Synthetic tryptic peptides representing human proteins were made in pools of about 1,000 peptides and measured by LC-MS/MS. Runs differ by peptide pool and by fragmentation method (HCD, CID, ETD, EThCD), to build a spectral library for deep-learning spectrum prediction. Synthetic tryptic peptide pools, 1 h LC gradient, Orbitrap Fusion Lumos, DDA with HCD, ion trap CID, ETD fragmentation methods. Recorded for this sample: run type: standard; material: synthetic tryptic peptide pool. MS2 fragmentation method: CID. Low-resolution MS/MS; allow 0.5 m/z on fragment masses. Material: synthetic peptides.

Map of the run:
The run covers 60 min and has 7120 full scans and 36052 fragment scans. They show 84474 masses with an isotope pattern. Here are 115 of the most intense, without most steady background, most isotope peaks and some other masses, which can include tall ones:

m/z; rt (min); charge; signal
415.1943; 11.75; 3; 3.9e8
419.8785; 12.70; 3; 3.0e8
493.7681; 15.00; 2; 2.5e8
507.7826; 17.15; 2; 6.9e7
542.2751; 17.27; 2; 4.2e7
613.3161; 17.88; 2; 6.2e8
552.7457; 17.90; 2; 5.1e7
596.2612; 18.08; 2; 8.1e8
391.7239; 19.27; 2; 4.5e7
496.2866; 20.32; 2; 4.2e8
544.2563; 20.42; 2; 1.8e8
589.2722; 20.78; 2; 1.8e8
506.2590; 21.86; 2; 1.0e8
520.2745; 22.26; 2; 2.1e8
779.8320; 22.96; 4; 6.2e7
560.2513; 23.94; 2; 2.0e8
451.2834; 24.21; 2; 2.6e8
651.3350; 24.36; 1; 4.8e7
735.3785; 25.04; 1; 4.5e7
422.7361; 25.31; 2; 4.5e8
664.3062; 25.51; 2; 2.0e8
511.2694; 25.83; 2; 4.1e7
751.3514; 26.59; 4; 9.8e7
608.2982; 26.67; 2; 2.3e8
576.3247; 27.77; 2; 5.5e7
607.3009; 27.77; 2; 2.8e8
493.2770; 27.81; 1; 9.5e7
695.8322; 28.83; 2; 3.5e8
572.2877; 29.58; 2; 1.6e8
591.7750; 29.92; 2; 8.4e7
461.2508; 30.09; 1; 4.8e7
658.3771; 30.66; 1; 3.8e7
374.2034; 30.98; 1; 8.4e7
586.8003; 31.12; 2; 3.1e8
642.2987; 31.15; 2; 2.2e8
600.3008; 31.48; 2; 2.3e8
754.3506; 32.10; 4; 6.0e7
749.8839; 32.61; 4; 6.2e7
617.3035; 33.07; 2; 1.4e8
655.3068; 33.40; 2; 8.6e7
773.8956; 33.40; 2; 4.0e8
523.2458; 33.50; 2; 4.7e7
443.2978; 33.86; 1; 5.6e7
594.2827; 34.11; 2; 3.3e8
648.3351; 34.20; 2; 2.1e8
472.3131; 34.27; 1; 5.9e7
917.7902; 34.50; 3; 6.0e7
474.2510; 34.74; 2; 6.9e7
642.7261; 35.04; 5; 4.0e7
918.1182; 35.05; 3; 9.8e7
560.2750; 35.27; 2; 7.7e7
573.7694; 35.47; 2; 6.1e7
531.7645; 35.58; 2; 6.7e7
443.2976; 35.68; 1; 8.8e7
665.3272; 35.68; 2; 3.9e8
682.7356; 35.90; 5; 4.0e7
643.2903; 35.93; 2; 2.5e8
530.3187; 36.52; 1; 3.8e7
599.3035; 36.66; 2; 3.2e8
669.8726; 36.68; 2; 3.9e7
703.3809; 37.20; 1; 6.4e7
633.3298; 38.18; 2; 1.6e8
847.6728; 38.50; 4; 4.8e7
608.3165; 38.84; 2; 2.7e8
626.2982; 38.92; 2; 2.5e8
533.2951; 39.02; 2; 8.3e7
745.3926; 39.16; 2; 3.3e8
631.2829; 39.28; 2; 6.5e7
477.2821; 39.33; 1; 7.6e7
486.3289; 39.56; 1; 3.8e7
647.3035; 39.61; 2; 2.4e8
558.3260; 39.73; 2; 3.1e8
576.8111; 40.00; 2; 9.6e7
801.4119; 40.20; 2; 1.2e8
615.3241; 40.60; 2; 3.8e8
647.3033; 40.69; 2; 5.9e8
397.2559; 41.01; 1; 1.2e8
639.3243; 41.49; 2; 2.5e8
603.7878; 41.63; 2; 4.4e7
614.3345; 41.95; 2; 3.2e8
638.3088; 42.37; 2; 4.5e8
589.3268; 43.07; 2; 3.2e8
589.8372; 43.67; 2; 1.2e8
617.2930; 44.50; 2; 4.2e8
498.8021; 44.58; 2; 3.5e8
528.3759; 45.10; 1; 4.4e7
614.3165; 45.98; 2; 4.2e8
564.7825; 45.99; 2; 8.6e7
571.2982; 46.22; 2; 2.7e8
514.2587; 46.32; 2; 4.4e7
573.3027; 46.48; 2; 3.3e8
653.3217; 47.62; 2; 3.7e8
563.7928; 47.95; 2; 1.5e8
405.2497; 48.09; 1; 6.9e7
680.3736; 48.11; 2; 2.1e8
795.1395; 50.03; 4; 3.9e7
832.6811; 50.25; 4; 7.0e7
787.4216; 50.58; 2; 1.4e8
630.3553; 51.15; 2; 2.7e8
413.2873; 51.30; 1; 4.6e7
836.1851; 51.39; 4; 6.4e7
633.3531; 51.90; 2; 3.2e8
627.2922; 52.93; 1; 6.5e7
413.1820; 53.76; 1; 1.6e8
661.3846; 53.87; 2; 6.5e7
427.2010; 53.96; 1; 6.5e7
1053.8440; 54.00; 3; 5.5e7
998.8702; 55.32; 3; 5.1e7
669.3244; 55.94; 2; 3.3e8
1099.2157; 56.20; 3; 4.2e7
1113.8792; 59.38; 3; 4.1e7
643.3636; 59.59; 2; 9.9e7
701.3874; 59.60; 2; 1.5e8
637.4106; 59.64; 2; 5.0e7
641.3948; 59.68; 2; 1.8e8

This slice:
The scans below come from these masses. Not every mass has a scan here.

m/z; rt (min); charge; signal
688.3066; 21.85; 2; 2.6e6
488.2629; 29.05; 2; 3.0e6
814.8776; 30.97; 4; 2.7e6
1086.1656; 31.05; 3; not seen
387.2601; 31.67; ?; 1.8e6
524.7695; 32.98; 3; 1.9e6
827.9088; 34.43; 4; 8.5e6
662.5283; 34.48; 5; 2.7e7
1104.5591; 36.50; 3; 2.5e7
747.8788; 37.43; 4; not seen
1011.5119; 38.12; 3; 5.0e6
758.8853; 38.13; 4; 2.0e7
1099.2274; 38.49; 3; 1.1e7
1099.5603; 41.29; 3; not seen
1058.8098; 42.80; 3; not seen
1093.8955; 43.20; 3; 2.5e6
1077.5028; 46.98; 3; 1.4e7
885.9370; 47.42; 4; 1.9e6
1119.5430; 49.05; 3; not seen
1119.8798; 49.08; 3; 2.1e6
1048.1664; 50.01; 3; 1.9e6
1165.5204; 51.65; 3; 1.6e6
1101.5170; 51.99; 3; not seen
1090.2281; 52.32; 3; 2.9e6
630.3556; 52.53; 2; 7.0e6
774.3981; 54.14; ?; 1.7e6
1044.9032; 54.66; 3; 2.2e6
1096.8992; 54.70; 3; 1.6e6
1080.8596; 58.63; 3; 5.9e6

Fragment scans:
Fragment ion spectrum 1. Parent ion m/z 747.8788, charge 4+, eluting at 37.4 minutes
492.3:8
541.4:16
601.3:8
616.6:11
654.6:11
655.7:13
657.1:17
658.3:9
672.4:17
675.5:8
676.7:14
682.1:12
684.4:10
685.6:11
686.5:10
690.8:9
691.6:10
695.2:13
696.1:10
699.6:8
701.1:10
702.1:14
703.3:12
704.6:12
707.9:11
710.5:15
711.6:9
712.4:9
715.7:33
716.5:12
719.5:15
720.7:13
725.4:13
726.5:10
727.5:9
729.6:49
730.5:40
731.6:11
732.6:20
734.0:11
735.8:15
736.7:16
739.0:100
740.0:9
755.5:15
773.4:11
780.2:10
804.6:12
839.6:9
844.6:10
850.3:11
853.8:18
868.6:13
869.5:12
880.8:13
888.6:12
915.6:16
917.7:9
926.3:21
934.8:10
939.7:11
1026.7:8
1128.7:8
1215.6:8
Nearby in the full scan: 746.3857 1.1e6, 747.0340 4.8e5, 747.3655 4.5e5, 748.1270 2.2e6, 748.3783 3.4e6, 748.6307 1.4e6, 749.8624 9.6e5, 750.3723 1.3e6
Best match: VLLDHGAGINTHSNEFKESALTLAC(cam)YK
Match confidence: 99%
Could also be: nothing close
Assigned peaks: 541.4 = y4, 654.6 = y5, 715.7 = b14^2+, 755.5 = y6, 853.8 = b16^2+, 868.6 = y7, 917.7 = b17^2+, 939.7 = y8, 1026.7 = y9

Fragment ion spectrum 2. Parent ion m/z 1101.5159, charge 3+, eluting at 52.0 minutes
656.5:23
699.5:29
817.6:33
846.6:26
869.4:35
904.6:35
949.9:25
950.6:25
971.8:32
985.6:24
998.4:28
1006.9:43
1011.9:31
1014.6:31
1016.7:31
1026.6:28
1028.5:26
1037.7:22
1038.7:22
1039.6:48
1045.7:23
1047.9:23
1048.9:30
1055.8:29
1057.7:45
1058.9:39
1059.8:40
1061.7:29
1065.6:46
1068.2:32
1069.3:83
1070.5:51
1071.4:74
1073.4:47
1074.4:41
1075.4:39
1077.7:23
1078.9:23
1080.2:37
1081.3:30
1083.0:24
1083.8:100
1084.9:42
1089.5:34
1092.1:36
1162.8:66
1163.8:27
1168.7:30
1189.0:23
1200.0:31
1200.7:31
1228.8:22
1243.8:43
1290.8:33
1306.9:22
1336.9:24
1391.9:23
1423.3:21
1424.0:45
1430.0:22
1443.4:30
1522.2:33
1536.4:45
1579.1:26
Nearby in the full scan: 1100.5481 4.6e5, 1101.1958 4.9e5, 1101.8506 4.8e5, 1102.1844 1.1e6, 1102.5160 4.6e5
Best match: RFGADVTC(cam)GEM(ox)AVC(cam)TN(deam)LLQGQMSEWALLK
Match confidence: 50%
Could also be: RFGADVTC(cam)GEM(ox)AVC(cam)TNLLQ(deam)GQMSEWALLK (10%); RFGADVTC(cam)GEM(ox)AVC(cam)TNLLQGQ(deam)MSEWALLK (10%); R(cit)FGADVTC(cam)GEM(ox)AVC(cam)TNLLQGQMSEWALLK (5%); something unlisted (25%)
These differ only in where the modification sits.
Assigned peaks, assuming the first: 656.5 = b12^2+, 846.6 = y7, 1006.9 = b18^2+, 1071.4 = b19^2+, 1162.8 = y10, 1228.8 = b22^2+, 1290.8 = y11, 1336.9 = b24^2+, 1430.0 = b25^2+, 1522.2 = b27^2+, 1579.1 = b28^2+

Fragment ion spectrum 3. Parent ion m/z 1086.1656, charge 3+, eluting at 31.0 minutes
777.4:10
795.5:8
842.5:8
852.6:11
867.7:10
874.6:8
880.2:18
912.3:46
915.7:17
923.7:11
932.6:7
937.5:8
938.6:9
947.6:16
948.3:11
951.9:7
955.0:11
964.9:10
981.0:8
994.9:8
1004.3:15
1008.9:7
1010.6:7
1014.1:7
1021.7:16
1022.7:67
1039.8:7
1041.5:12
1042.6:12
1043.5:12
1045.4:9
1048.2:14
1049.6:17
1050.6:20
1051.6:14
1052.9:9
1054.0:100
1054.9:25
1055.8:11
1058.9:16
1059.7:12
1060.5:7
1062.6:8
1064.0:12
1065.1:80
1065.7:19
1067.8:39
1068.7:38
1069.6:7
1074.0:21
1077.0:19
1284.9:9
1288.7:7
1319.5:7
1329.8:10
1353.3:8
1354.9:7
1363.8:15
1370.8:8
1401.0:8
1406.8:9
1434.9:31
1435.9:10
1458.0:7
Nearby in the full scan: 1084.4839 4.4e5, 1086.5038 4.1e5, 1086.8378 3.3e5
Best match: M(ox)QYLHC(cam)C(cam)LQIAPNQEGM(ox)VQAGGQGHGLAR
Match confidence: 90%
Could also be: nothing close
Assigned peaks: 795.5 = y8, 852.6 = y9, 912.3 = y18^2+, 923.7 = y10, 947.6 = y19^2+, 1004.3 = y20^2+, 1054.0 = b17^2+, 1284.9 = y24^2+, 1354.9 = y14, 1363.8 = b10, 1434.9 = b11, 1435.9 = b11 isotope

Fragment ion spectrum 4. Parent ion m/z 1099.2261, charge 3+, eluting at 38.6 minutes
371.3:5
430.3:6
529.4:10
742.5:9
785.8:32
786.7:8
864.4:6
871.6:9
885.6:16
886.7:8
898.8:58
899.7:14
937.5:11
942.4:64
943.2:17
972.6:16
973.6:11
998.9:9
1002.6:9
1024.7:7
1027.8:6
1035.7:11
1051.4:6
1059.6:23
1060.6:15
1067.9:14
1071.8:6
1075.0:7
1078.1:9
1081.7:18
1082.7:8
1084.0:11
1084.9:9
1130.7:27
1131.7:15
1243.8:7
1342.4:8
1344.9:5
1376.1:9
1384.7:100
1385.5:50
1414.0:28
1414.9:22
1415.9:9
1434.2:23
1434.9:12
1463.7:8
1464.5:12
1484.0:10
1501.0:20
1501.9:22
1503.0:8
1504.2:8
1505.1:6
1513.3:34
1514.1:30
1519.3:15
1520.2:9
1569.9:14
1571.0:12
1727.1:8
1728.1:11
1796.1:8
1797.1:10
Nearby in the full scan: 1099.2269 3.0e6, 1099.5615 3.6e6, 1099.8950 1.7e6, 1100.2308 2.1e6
Best match: MQAVVPLNKM(ox)TAISPEPQTLASTEQNEVPR
Match confidence: 98%
Could also be: nothing close
Assigned peaks: 371.3 = y3, 430.3 = b4, 529.4 = b5, 742.5 = y6, 785.8 = y14^2+, 864.4 = b16^2+, 871.6 = y7, 898.8 = y16^2+, 942.4 = y17^2+, 972.6 = y8, 973.6 = y8 isotope, 998.9 = y18^2+, 1059.6 = y9, 1060.6 = y9 isotope, 1084.0 = b20^2+, 1130.7 = y10, 1131.7 = y10 isotope, 1243.8 = y11, 1344.9 = y12, 1384.7 = y25^2+, 1414.0 = b13, 1414.9 = b13 isotope, 1463.7 = b27^2+, 1501.0 = b14, 1501.9 = b14 isotope, 1569.9 = y14, 1571.0 = y14 isotope, 1727.1 = b16, 1728.1 = b16 isotope, 1796.1 = y16, 1797.1 = y16 isotope

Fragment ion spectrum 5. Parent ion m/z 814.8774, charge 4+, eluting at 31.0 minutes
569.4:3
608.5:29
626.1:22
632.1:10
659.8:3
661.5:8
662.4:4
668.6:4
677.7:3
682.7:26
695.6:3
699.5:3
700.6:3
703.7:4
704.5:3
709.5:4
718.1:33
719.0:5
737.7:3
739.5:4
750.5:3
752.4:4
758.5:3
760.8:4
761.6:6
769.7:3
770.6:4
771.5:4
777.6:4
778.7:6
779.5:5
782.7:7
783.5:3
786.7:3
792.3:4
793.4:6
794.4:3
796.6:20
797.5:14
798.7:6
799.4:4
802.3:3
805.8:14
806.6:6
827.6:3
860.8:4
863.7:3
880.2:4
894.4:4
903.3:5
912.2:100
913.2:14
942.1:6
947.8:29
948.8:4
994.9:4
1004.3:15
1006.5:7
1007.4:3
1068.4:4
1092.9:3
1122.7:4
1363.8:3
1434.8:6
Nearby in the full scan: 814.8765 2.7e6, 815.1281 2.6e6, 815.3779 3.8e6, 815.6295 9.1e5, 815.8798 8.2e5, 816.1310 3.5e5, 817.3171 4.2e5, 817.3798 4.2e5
Best match: M(ox)QYLHC(cam)C(cam)LQIAPNQEGM(ox)VQAGGQGHGLAR
Match confidence: 90%
Could also be: nothing close
Assigned peaks: 608.5 = y18^3+, 626.1 = b9^2+ or y19-H2O^3+, 632.1 = y19^3+, 682.7 = b10^2+, 718.1 = b11^2+, 912.2 = y18^2+, 947.8 = y19^2+ or b25^3+, 1004.3 = y20^2+

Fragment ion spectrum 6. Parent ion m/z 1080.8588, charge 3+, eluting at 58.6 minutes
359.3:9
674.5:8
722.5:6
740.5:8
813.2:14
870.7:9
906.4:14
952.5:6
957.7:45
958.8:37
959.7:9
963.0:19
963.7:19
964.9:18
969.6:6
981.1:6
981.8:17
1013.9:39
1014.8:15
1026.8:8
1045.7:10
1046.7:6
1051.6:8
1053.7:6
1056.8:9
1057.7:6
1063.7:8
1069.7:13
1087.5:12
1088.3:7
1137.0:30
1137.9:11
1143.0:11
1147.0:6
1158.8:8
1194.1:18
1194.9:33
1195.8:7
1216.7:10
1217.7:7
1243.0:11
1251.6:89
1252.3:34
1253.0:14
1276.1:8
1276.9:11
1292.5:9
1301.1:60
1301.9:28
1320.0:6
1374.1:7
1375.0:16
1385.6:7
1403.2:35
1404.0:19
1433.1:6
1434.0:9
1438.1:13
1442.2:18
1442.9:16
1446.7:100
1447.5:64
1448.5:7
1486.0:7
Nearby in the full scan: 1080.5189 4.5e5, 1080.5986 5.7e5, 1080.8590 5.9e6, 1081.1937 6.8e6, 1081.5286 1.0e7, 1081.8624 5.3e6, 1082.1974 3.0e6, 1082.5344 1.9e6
Best match: YWSGFVNDVFTNADNFGIHVPADLDVTVK
Match confidence: 99%
Could also be: nothing close
Assigned peaks: 674.5 = y6, 722.5 = b6-H2O, 740.5 = b6, 813.2 = y15^2+, 870.7 = y16^2+, 906.4 = y17^2+, 952.5 = b8-NH3, 957.7 = y9, 963.0 = y18^2+, 969.6 = b8, 1013.9 = y19^2+, 1026.8 = y28^3+, 1056.8 = y10, 1057.7 = y10 isotope, 1087.5 = y20^2+, 1137.0 = y21^2+, 1143.0 = b20^2+, 1194.1 = y22^2+, 1251.6 = y23^2+, 1301.1 = y24^2+, 1374.1 = y25^2+, 1403.2 = y26^2+

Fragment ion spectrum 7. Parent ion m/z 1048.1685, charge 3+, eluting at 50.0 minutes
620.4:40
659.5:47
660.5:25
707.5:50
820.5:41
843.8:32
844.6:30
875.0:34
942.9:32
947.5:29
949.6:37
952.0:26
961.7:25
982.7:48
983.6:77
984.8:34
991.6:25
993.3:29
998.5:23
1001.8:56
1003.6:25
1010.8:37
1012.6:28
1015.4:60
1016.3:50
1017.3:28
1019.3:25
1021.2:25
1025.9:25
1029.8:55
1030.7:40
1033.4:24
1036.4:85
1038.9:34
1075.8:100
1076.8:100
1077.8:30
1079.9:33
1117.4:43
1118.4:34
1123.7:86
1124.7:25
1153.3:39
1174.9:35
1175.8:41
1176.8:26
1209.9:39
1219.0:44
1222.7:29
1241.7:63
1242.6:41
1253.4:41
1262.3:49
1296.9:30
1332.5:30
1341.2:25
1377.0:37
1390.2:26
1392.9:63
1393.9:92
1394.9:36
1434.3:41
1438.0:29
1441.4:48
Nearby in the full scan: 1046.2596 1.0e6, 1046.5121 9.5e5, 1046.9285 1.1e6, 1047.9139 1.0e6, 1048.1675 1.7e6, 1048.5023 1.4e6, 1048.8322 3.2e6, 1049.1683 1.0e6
Best match: FEIDTLFNLQHTGSESTVSSEISSAAESR
Match confidence: 90%
Could also be: nothing close
Assigned peaks: 620.4 = y6, 707.5 = y7, 820.5 = y8, 949.6 = y9, 952.0 = b17-H2O^2+, 961.7 = y19^2+, 1010.8 = b18^2+, 1025.9 = y20^2+, 1036.4 = y10, 1123.7 = y11, 1124.7 = y11 isotope, 1219.0 = b22^2+, 1222.7 = y12, 1262.3 = b23^2+, 1332.5 = b25-H2O^2+, 1341.2 = b25^2+, 1377.0 = b26^2+ or y26^2+, 1441.4 = b27^2+

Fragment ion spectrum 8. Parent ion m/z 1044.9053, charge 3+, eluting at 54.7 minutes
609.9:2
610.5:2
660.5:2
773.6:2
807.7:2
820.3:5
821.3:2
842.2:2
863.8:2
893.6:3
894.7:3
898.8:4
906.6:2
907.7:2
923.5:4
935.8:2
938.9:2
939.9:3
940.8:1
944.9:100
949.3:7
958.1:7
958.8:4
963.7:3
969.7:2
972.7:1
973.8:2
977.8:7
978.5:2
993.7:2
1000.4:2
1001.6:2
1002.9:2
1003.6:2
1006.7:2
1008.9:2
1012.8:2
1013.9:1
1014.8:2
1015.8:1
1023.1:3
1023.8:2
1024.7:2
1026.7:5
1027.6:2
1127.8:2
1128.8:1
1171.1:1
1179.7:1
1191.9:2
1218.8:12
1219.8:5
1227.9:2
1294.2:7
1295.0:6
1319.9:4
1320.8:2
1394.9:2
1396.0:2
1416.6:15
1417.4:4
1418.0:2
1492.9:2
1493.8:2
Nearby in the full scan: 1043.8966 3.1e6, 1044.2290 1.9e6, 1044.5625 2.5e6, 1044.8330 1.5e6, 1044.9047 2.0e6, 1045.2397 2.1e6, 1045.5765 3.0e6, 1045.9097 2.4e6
Best match: TPVLQVHPLESPAMISLTPPTTATGVFSLK
Match confidence: 90%
Could also be: nothing close
Assigned peaks: 807.7 = b15^2+, 907.7 = b17^2+, 923.5 = y9, 1218.8 = y12, 1219.8 = y12 isotope, 1319.9 = y13, 1320.8 = y13 isotope

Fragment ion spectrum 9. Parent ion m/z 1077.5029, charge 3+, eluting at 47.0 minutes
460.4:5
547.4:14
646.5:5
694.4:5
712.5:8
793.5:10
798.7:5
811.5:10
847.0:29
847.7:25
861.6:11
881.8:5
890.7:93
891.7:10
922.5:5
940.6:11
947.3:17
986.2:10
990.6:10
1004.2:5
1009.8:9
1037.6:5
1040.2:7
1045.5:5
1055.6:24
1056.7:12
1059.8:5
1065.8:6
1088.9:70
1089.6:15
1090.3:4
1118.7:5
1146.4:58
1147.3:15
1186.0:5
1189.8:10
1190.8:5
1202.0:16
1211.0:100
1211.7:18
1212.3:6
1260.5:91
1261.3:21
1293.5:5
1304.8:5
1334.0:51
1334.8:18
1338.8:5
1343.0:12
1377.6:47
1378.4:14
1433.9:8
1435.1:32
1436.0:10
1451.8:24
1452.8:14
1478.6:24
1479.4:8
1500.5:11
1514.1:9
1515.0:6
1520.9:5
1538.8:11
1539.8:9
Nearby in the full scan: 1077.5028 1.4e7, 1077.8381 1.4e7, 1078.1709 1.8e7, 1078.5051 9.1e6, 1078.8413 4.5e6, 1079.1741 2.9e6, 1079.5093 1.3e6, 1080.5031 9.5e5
Best match: no confident match

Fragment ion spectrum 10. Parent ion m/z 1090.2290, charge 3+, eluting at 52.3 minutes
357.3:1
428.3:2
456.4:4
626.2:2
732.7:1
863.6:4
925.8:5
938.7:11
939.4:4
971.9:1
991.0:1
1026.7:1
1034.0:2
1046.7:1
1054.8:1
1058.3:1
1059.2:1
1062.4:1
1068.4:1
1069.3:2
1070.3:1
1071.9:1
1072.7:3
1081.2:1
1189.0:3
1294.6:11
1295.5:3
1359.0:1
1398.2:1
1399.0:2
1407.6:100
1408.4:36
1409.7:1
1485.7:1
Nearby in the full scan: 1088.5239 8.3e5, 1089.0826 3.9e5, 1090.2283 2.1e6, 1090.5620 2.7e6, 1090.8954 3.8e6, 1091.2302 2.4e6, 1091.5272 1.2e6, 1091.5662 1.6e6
Best match: not identified

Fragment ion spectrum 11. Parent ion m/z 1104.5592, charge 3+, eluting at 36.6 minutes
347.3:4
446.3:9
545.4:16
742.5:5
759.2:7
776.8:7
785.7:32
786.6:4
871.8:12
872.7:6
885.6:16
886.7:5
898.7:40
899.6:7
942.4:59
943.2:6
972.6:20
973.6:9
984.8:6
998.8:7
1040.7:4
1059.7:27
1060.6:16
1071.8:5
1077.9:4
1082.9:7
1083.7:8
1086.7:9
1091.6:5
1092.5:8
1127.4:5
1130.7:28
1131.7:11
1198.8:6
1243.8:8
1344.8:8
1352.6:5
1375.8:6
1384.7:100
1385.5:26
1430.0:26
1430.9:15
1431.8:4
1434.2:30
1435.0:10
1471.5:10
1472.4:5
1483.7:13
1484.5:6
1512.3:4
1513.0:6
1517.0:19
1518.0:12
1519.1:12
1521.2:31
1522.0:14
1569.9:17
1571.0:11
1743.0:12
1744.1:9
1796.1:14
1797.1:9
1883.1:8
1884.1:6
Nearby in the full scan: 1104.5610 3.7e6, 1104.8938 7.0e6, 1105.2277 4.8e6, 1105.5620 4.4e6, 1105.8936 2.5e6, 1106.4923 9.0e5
Against scan 4, the neutral mass is about 16.00 Da heavier. The peaks in common include scan 4's y12, y14, y14^2+, y16, y16^2+, y17^2+, y18^2+ and y25^2+. Moved by the same mass: scan 4's b4 to 446.3, b5 to 545.4, b13 to 1430.0, b14 to 1517.0, b16 to 1743.0.
Best match: M(ox)QAVVPLNKM(ox)TAISPEPQTLASTEQNEVPR
Match confidence: 98%
Could also be: nothing close
Assigned peaks: 347.3 = b3, 446.3 = b4, 545.4 = b5, 742.5 = y6, 759.2 = b14^2+, 785.7 = y14^2+, 871.8 = y7 or b16^2+, 898.7 = y16^2+, 942.4 = y17^2+, 972.6 = y8, 973.6 = y8 isotope, 984.8 = b18^2+, 998.8 = y18^2+, 1059.7 = y9, 1060.6 = y9 isotope, 1082.9 = b20-H2O^2+, 1091.6 = b20^2+, 1127.4 = b21^2+, 1130.7 = y10, 1131.7 = y10 isotope, 1243.8 = y11, 1344.8 = y12, 1384.7 = y25^2+, 1430.0 = b13, 1430.9 = b13 isotope, 1434.2 = y26^2+, 1471.5 = b27^2+, 1483.7 = y27^2+, 1517.0 = b14, 1518.0 = b14 isotope, 1519.1 = y28^2+, 1521.2 = b28^2+, 1569.9 = y14, 1571.0 = y14 isotope, 1743.0 = b16, 1744.1 = b16 isotope, 1796.1 = y16, 1797.1 = y16 isotope, 1883.1 = y17, 1884.1 = y17 isotope

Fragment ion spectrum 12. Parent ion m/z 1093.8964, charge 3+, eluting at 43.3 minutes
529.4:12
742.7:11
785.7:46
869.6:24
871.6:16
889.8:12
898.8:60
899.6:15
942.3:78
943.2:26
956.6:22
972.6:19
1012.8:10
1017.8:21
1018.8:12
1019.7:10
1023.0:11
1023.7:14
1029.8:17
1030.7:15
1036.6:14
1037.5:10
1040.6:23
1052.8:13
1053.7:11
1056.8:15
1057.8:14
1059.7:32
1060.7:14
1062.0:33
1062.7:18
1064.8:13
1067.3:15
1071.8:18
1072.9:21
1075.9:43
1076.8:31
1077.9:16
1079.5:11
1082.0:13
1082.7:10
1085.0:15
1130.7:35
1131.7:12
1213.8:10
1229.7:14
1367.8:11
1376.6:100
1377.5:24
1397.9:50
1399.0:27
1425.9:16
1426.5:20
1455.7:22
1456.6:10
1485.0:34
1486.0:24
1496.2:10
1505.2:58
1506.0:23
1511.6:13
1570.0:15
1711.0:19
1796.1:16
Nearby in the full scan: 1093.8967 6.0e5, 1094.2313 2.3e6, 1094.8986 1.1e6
Compared with scan 4, this peptide measures about 15.99 Da lighter. Shared peaks include scan 4's y8, y9, y10, y14, y14^2+, y16, y16^2+ and y17^2+. Shifted by that mass, divided by the ion's charge: that scan's b13 to 1397.9, b14 to 1485.0, b16 to 1711.0, b20^2+ to 1075.9, y25^2+ to 1376.6.
Best match: MQAVVPLNKMTAISPEPQTLASTEQNEVPR
Match confidence: 90%
Could also be: nothing close
Assigned peaks: 529.4 = b5, 785.7 = y14^2+, 871.6 = y7, 898.8 = y16^2+, 942.3 = y17^2+, 972.6 = y8, 1059.7 = y9, 1060.7 = y9 isotope, 1075.9 = b20^2+, 1085.0 = y20^2+, 1130.7 = y10, 1131.7 = y10 isotope, 1213.8 = b11, 1376.6 = y25^2+, 1397.9 = b13, 1399.0 = b13 isotope, 1425.9 = y26^2+, 1485.0 = b14, 1486.0 = b14 isotope, 1505.2 = b28^2+, 1570.0 = y14, 1711.0 = b16, 1796.1 = y16

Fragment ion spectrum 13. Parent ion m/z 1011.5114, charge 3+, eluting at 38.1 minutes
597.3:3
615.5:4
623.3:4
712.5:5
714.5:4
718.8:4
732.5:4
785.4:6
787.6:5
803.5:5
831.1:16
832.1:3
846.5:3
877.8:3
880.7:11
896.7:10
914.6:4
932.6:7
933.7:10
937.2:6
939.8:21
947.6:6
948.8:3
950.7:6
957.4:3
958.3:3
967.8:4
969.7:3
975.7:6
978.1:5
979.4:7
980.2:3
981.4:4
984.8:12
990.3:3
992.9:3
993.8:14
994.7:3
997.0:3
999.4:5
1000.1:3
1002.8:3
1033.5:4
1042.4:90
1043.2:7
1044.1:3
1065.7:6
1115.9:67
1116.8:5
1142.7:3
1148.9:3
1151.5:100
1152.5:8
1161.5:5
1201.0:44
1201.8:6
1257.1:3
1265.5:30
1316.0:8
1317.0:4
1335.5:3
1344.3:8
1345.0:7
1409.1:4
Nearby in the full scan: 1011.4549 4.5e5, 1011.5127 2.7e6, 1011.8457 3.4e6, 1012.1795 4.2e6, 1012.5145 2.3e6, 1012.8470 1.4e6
Best match: TDEGTEVAFPLLVSHRSQPQQPSQPQR
Match confidence: 99%
Could also be: nothing close
Assigned peaks: 615.5 = y5, 787.6 = y13^2+, 803.5 = b8, 831.1 = y14^2+, 880.7 = y15^2+, 896.7 = y24^3+, 933.7 = y25-H2O^3+, 937.2 = y16^2+, 939.8 = y25^3+, 984.8 = b18^2+ or y17-H2O^2+, 993.8 = y17^2+, 1042.4 = y18^2+, 1115.9 = y19^2+, 1151.5 = y20^2+, 1201.0 = y21^2+, 1265.5 = y22^2+, 1316.0 = y23^2+, 1344.3 = y24^2+

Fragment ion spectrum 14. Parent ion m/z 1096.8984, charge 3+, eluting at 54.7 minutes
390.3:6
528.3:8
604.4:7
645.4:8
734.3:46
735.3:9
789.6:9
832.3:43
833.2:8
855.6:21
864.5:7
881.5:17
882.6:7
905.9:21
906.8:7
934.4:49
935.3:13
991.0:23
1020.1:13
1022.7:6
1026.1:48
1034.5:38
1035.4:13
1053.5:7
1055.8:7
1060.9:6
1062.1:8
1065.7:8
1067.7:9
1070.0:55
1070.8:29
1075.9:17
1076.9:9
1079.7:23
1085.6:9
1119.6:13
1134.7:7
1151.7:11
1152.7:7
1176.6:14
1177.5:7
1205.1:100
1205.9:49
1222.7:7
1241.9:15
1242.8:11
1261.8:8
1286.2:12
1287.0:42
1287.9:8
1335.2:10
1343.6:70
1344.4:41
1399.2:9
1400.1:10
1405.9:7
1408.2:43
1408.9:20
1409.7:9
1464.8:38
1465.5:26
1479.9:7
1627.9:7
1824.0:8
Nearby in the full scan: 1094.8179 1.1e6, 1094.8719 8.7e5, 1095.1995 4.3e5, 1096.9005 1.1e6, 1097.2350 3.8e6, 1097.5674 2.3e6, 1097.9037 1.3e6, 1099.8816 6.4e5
Best match: DVM(ox)LENYGNVASLGFPVPKPELISQLEQGK
Match confidence: 99%
Could also be: nothing close
Assigned peaks: 604.4 = b5, 734.3 = y13^2+, 789.6 = y7, 832.3 = y15^2+, 864.5 = b7-NH3, 881.5 = b7, 882.6 = b7 isotope, 905.9 = y16^2+, 934.4 = y17^2+, 991.0 = y18^2+, 1034.5 = y19^2+, 1070.0 = y20^2+, 1119.6 = y21^2+, 1151.7 = b10, 1152.7 = b10 isotope, 1176.6 = y22^2+, 1205.1 = y23^2+, 1222.7 = b11, 1241.9 = y11 or b23-H2O^2+, 1286.2 = y24^2+, 1343.6 = y25^2+, 1399.2 = y26-NH3^2+ or y26-H2O^2+, 1408.2 = y26^2+, 1464.8 = y27^2+

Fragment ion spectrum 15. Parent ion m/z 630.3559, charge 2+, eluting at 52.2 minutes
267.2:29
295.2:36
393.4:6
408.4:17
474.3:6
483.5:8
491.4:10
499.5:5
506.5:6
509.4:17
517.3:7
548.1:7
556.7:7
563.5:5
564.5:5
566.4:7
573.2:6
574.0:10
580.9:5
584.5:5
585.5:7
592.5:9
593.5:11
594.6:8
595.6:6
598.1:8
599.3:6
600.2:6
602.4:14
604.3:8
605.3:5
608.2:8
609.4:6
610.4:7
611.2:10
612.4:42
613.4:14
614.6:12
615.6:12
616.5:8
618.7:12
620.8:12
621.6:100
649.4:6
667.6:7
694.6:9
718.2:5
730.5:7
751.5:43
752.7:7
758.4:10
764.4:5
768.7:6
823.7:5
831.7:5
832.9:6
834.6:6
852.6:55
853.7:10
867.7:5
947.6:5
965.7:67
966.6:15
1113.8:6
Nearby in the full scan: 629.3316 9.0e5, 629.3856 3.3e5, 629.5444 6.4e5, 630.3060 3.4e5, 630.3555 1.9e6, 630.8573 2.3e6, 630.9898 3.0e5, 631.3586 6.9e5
Best match: unknown

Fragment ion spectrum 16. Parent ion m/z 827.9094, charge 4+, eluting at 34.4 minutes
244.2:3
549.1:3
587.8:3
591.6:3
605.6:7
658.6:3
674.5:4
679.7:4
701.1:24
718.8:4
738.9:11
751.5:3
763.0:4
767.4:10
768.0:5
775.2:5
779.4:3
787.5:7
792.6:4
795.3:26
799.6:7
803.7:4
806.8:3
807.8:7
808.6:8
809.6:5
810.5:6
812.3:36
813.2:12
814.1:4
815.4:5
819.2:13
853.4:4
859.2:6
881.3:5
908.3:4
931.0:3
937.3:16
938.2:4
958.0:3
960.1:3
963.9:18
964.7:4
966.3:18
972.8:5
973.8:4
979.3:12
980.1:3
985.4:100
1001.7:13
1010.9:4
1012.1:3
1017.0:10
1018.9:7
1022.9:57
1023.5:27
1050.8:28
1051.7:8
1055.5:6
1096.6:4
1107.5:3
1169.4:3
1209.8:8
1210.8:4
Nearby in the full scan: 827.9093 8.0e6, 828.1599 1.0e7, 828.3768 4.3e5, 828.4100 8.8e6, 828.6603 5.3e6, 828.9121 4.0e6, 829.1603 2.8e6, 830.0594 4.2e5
Best match: DQLGSSFHSHLPELHM(ox)FQTQGKIGNQVEK
Match confidence: 99%
Could also be: nothing close
Assigned peaks: 244.2 = b2, 674.5 = y6, 701.1 = y18^3+, 738.9 = y13^2+, 787.5 = y7, 812.3 = y14^2+, 937.3 = y16^2+ or y24^3+, 966.3 = y25^3+, 1001.7 = y17^2+, 1022.9 = y27^3+, 1050.8 = y18^2+, 1209.8 = b11, 1210.8 = b11 isotope

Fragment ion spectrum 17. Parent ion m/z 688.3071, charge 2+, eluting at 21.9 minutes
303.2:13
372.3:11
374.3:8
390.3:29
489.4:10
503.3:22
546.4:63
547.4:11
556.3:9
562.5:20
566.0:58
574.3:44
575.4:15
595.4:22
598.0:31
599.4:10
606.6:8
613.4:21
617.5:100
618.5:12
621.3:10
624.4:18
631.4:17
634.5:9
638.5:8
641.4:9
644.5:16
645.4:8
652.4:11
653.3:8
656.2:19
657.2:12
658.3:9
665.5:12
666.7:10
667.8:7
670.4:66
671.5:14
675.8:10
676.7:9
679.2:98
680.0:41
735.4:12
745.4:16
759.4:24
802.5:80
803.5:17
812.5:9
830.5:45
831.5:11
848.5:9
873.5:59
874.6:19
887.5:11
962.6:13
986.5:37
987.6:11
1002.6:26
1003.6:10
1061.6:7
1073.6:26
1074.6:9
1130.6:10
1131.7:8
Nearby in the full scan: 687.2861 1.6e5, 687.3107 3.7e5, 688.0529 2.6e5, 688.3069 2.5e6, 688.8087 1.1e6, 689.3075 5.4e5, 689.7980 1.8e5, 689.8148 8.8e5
Best match: AAC(cam)AEAGQAGVHAY
Match confidence: 99%
Could also be: nothing close
Assigned peaks: 303.2 = b3, 372.3 = y3-H2O, 374.3 = b4, 390.3 = y3, 489.4 = y4, 503.3 = b5, 546.4 = y5, 547.4 = y5 isotope, 556.3 = b6-H2O, 574.3 = b6, 575.4 = b6 isotope, 598.0 = b13^2+, 599.4 = y6-H2O, 613.4 = b7-H2O, 617.5 = y6 or y12^2+, 631.4 = b7, 679.2 = precursor-H2O^2+, 745.4 = y7, 759.4 = b8, 802.5 = y8, 803.5 = y8 isotope, 812.5 = b9-H2O, 830.5 = b9, 831.5 = b9 isotope, 873.5 = y9, 874.6 = y9 isotope, 887.5 = b10, 986.5 = b11, 987.6 = b11 isotope, 1002.6 = y10, 1003.6 = y10 isotope, 1073.6 = y11, 1074.6 = y11 isotope

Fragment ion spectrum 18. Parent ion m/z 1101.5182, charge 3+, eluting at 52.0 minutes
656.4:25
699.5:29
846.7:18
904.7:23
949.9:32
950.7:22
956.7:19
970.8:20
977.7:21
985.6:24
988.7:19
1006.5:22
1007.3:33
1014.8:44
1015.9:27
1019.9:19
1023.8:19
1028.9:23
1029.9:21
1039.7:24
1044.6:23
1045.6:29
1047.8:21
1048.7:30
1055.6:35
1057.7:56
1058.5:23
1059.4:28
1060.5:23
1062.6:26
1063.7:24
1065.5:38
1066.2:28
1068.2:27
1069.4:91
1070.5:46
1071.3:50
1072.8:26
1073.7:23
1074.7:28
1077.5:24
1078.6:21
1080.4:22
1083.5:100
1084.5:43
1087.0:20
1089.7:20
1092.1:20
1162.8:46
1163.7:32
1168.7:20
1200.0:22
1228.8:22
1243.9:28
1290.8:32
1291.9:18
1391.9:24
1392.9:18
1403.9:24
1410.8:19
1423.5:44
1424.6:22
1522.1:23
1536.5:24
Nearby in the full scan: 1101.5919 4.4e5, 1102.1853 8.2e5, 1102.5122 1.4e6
Best match: RFGADVTC(cam)GEM(ox)AVC(cam)TNLLQGQMSEWALLK selected as M+1
Match confidence: 25%
Could also be: RFGADVTC(cam)GEM(ox)AVC(cam)TNLLQ(deam)GQMSEWALLK (20%); RFGADVTC(cam)GEM(ox)AVC(cam)TNLLQGQ(deam)MSEWALLK (15%); RFGADVTC(cam)GEM(ox)AVC(cam)TN(deam)LLQGQMSEWALLK (15%); something unlisted (25%)
Assigned peaks, assuming the first: 656.4 = b12^2+, 949.9 = b17^2+, 977.7 = y8, 1006.5 = b18^2+, 1162.8 = y10, 1163.7 = y10 isotope, 1228.8 = b22^2+, 1290.8 = y11, 1291.9 = y11 isotope, 1403.9 = y12, 1410.8 = b13, 1522.1 = b27^2+

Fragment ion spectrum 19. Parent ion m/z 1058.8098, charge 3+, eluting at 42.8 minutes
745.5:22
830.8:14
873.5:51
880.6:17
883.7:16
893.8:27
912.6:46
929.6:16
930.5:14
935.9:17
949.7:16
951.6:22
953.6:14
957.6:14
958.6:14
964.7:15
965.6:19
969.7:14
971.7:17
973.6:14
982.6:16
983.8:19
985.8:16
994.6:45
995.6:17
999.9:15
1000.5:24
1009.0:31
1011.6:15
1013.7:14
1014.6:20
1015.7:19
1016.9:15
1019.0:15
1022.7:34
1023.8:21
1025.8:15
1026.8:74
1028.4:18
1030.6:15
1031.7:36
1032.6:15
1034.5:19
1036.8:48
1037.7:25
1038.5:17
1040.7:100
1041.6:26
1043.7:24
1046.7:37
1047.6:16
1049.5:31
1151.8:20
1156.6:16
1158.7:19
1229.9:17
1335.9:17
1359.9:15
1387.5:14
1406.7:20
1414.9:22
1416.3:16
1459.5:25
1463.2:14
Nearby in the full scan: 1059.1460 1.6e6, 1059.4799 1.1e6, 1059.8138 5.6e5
Best match: unassigned

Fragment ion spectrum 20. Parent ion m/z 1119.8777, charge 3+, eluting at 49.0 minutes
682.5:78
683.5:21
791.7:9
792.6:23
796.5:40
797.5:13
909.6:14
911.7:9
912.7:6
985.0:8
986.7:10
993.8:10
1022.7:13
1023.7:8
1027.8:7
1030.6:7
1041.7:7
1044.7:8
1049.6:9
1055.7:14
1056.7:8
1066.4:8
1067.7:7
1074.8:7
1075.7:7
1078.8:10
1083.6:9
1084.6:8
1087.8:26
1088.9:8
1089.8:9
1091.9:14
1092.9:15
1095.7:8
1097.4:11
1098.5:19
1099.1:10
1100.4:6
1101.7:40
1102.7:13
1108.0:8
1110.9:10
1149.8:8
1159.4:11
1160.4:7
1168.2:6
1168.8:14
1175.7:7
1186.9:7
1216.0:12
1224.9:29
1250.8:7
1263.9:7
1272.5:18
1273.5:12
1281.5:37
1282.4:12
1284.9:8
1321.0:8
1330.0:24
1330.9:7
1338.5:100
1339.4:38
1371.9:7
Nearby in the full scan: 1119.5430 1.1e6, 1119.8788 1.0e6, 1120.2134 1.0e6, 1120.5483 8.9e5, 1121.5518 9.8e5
Best match: VNLGYLQDEMNDHQN(deam)TLSYVLINPPPDTR
Match confidence: 15%
Could also be: VN(deam)LGYLQDEMNDHQNTLSYVLINPPPDTR (15%); VNLGYLQDEMNDHQ(deam)NTLSYVLINPPPDTR (15%); VNLGYLQDEMNDHQNTLSYVLINPPPDTR selected as M+1 (15%); something unlisted (40%)
Assigned peaks, assuming the first: 682.5 = y6, 683.5 = y6 isotope, 796.5 = y7, 797.5 = y7 isotope, 909.6 = y8, 1022.7 = y9, 1023.7 = y9 isotope, 1098.5 = y19^2+, 1168.8 = b20^2+, 1281.5 = b22^2+, 1284.9 = y11, 1338.5 = b23^2+, 1371.9 = y12

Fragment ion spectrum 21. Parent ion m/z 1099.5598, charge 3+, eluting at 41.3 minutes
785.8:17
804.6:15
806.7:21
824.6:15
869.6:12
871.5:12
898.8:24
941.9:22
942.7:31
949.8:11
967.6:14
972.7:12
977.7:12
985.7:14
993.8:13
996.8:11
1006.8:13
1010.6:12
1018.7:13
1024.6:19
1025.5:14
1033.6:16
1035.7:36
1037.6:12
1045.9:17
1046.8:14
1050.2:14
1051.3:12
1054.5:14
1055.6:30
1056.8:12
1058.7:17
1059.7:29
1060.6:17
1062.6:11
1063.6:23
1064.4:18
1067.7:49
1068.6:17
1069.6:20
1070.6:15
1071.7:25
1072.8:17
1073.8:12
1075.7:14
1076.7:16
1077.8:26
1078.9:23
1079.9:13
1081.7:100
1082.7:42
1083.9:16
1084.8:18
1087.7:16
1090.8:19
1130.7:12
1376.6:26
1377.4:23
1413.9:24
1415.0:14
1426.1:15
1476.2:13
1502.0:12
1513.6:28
Best match: M(ox)QAVVPLNKMTAISPEPQTLASTEQNEVPR selected as M+1
Match confidence: 35%
Could also be: M(ox)QAVVPLNKMTAISPEPQ(deam)TLASTEQNEVPR (25%); something unlisted (40%)
The 1 Da shift has two readings: isotope or deamidation.
Assigned peaks, assuming the first: 871.5 = y7, 898.8 = y16^2+, 941.9 = y17^2+, 972.7 = y8, 1059.7 = y9, 1060.6 = y9 isotope, 1084.8 = y20^2+, 1130.7 = y10, 1413.9 = b13, 1415.0 = b13 isotope, 1426.1 = y26^2+

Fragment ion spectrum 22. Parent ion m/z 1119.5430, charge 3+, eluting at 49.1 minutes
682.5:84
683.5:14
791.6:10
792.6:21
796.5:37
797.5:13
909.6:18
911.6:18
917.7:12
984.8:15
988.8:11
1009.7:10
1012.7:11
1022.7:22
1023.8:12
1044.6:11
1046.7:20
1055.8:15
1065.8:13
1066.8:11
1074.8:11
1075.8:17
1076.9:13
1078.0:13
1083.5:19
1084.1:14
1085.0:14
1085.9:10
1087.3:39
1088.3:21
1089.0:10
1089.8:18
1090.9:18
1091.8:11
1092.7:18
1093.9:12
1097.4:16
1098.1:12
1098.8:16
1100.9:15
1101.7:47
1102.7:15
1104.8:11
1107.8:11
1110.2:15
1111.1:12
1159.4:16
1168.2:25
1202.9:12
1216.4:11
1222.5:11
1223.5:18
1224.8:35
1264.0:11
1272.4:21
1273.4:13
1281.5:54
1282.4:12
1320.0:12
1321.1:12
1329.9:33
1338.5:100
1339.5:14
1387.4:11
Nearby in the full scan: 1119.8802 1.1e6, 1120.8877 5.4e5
Best match: VNLGYLQDEMNDHQNTLSYVLINPPPDTR
Match confidence: 60%
Could also be: something unlisted (40%)
Assigned peaks: 682.5 = y6, 683.5 = y6 isotope, 796.5 = y7, 797.5 = y7 isotope, 909.6 = y8, 1022.7 = y9, 1023.8 = y9 isotope, 1168.2 = b20^2+, 1224.8 = b21^2+, 1281.5 = b22^2+, 1338.5 = b23^2+

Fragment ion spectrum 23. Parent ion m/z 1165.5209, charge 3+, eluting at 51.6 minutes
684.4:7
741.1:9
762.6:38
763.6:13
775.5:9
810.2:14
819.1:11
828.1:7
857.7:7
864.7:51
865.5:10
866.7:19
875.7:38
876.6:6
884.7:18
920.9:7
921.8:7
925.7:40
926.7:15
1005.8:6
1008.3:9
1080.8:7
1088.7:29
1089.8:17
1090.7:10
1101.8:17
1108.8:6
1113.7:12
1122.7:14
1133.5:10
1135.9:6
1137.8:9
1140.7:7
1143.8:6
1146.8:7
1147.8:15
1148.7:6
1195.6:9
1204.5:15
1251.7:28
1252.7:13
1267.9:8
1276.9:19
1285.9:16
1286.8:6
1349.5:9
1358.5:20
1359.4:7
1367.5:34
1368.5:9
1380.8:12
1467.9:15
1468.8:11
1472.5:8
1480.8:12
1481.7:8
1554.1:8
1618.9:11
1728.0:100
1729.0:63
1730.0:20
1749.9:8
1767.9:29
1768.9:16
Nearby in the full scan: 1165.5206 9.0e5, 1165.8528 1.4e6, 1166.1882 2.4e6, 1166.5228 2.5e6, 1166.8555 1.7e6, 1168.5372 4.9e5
Best match: TASQHC(cam)GSEMDYLSSLPYSEYYYPIYEIK
Match confidence: 99%
Could also be: nothing close
Assigned peaks: 684.4 = b12^2+, 741.1 = b13^2+, 762.6 = y6, 763.6 = y6 isotope, 775.5 = b14-H2O^2+, 819.1 = b15-H2O^2+, 828.1 = b15^2+, 864.7 = y13^2+, 875.7 = b16-H2O^2+, 884.7 = b16^2+, 925.7 = y7, 926.7 = y7 isotope, 1008.3 = y16^2+, 1088.7 = y8, 1089.8 = y8 isotope, 1113.7 = b20-H2O^2+, 1122.7 = b20^2+, 1204.5 = b21^2+ or b11, 1251.7 = y9, 1252.7 = y9 isotope, 1276.9 = b22-H2O^2+, 1285.9 = b22^2+, 1367.5 = b23^2+ or b12, 1380.8 = y10, 1467.9 = y11, 1468.8 = y11 isotope, 1472.5 = b25^2+, 1480.8 = b13, 1481.7 = b13 isotope, 1728.0 = y13, 1729.0 = y13 isotope, 1767.9 = b16, 1768.9 = b16 isotope

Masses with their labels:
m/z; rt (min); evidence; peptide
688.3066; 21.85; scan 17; AAC(cam)AEAGQAGVHAY
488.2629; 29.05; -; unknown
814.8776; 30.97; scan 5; M(ox)QYLHC(cam)C(cam)LQIAPNQEGM(ox)VQAGGQGHGLAR
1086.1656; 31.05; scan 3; M(ox)QYLHC(cam)C(cam)LQIAPNQEGM(ox)VQAGGQGHGLAR
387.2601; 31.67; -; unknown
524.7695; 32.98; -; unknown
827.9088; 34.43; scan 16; DQLGSSFHSHLPELHM(ox)FQTQGKIGNQVEK
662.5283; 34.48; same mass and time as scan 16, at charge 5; DQLGSSFHSHLPELHM(ox)FQTQGKIGNQVEK
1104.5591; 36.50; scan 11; M(ox)QAVVPLNKM(ox)TAISPEPQTLASTEQNEVPR
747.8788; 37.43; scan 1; VLLDHGAGINTHSNEFKESALTLAC(cam)YK
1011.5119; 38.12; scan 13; TDEGTEVAFPLLVSHRSQPQQPSQPQR
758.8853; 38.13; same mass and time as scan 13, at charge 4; TDEGTEVAFPLLVSHRSQPQQPSQPQR
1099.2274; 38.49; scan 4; MQAVVPLNKM(ox)TAISPEPQTLASTEQNEVPR
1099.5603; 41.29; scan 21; M(ox)QAVVPLNKMTAISPEPQTLASTEQNEVPR selected as M+1 (only a guess)
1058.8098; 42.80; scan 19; unknown
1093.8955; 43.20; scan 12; MQAVVPLNKMTAISPEPQTLASTEQNEVPR
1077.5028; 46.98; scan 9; unknown
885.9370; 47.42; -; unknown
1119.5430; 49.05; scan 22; VNLGYLQDEMNDHQNTLSYVLINPPPDTR (uncertain)
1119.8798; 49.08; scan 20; VNLGYLQDEMNDHQN(deam)TLSYVLINPPPDTR (only a guess)
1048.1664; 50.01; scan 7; FEIDTLFNLQHTGSESTVSSEISSAAESR
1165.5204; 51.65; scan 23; TASQHC(cam)GSEMDYLSSLPYSEYYYPIYEIK
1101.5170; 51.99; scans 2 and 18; RFGADVTC(cam)GEM(ox)AVC(cam)TN(deam)LLQGQMSEWALLK (only a guess)
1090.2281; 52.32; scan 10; unknown
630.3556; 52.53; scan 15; unknown
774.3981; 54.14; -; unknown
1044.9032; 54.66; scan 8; TPVLQVHPLESPAMISLTPPTTATGVFSLK
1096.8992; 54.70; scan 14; DVM(ox)LENYGNVASLGFPVPKPELISQLEQGK
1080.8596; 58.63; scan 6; YWSGFVNDVFTNADNFGIHVPADLDVTVK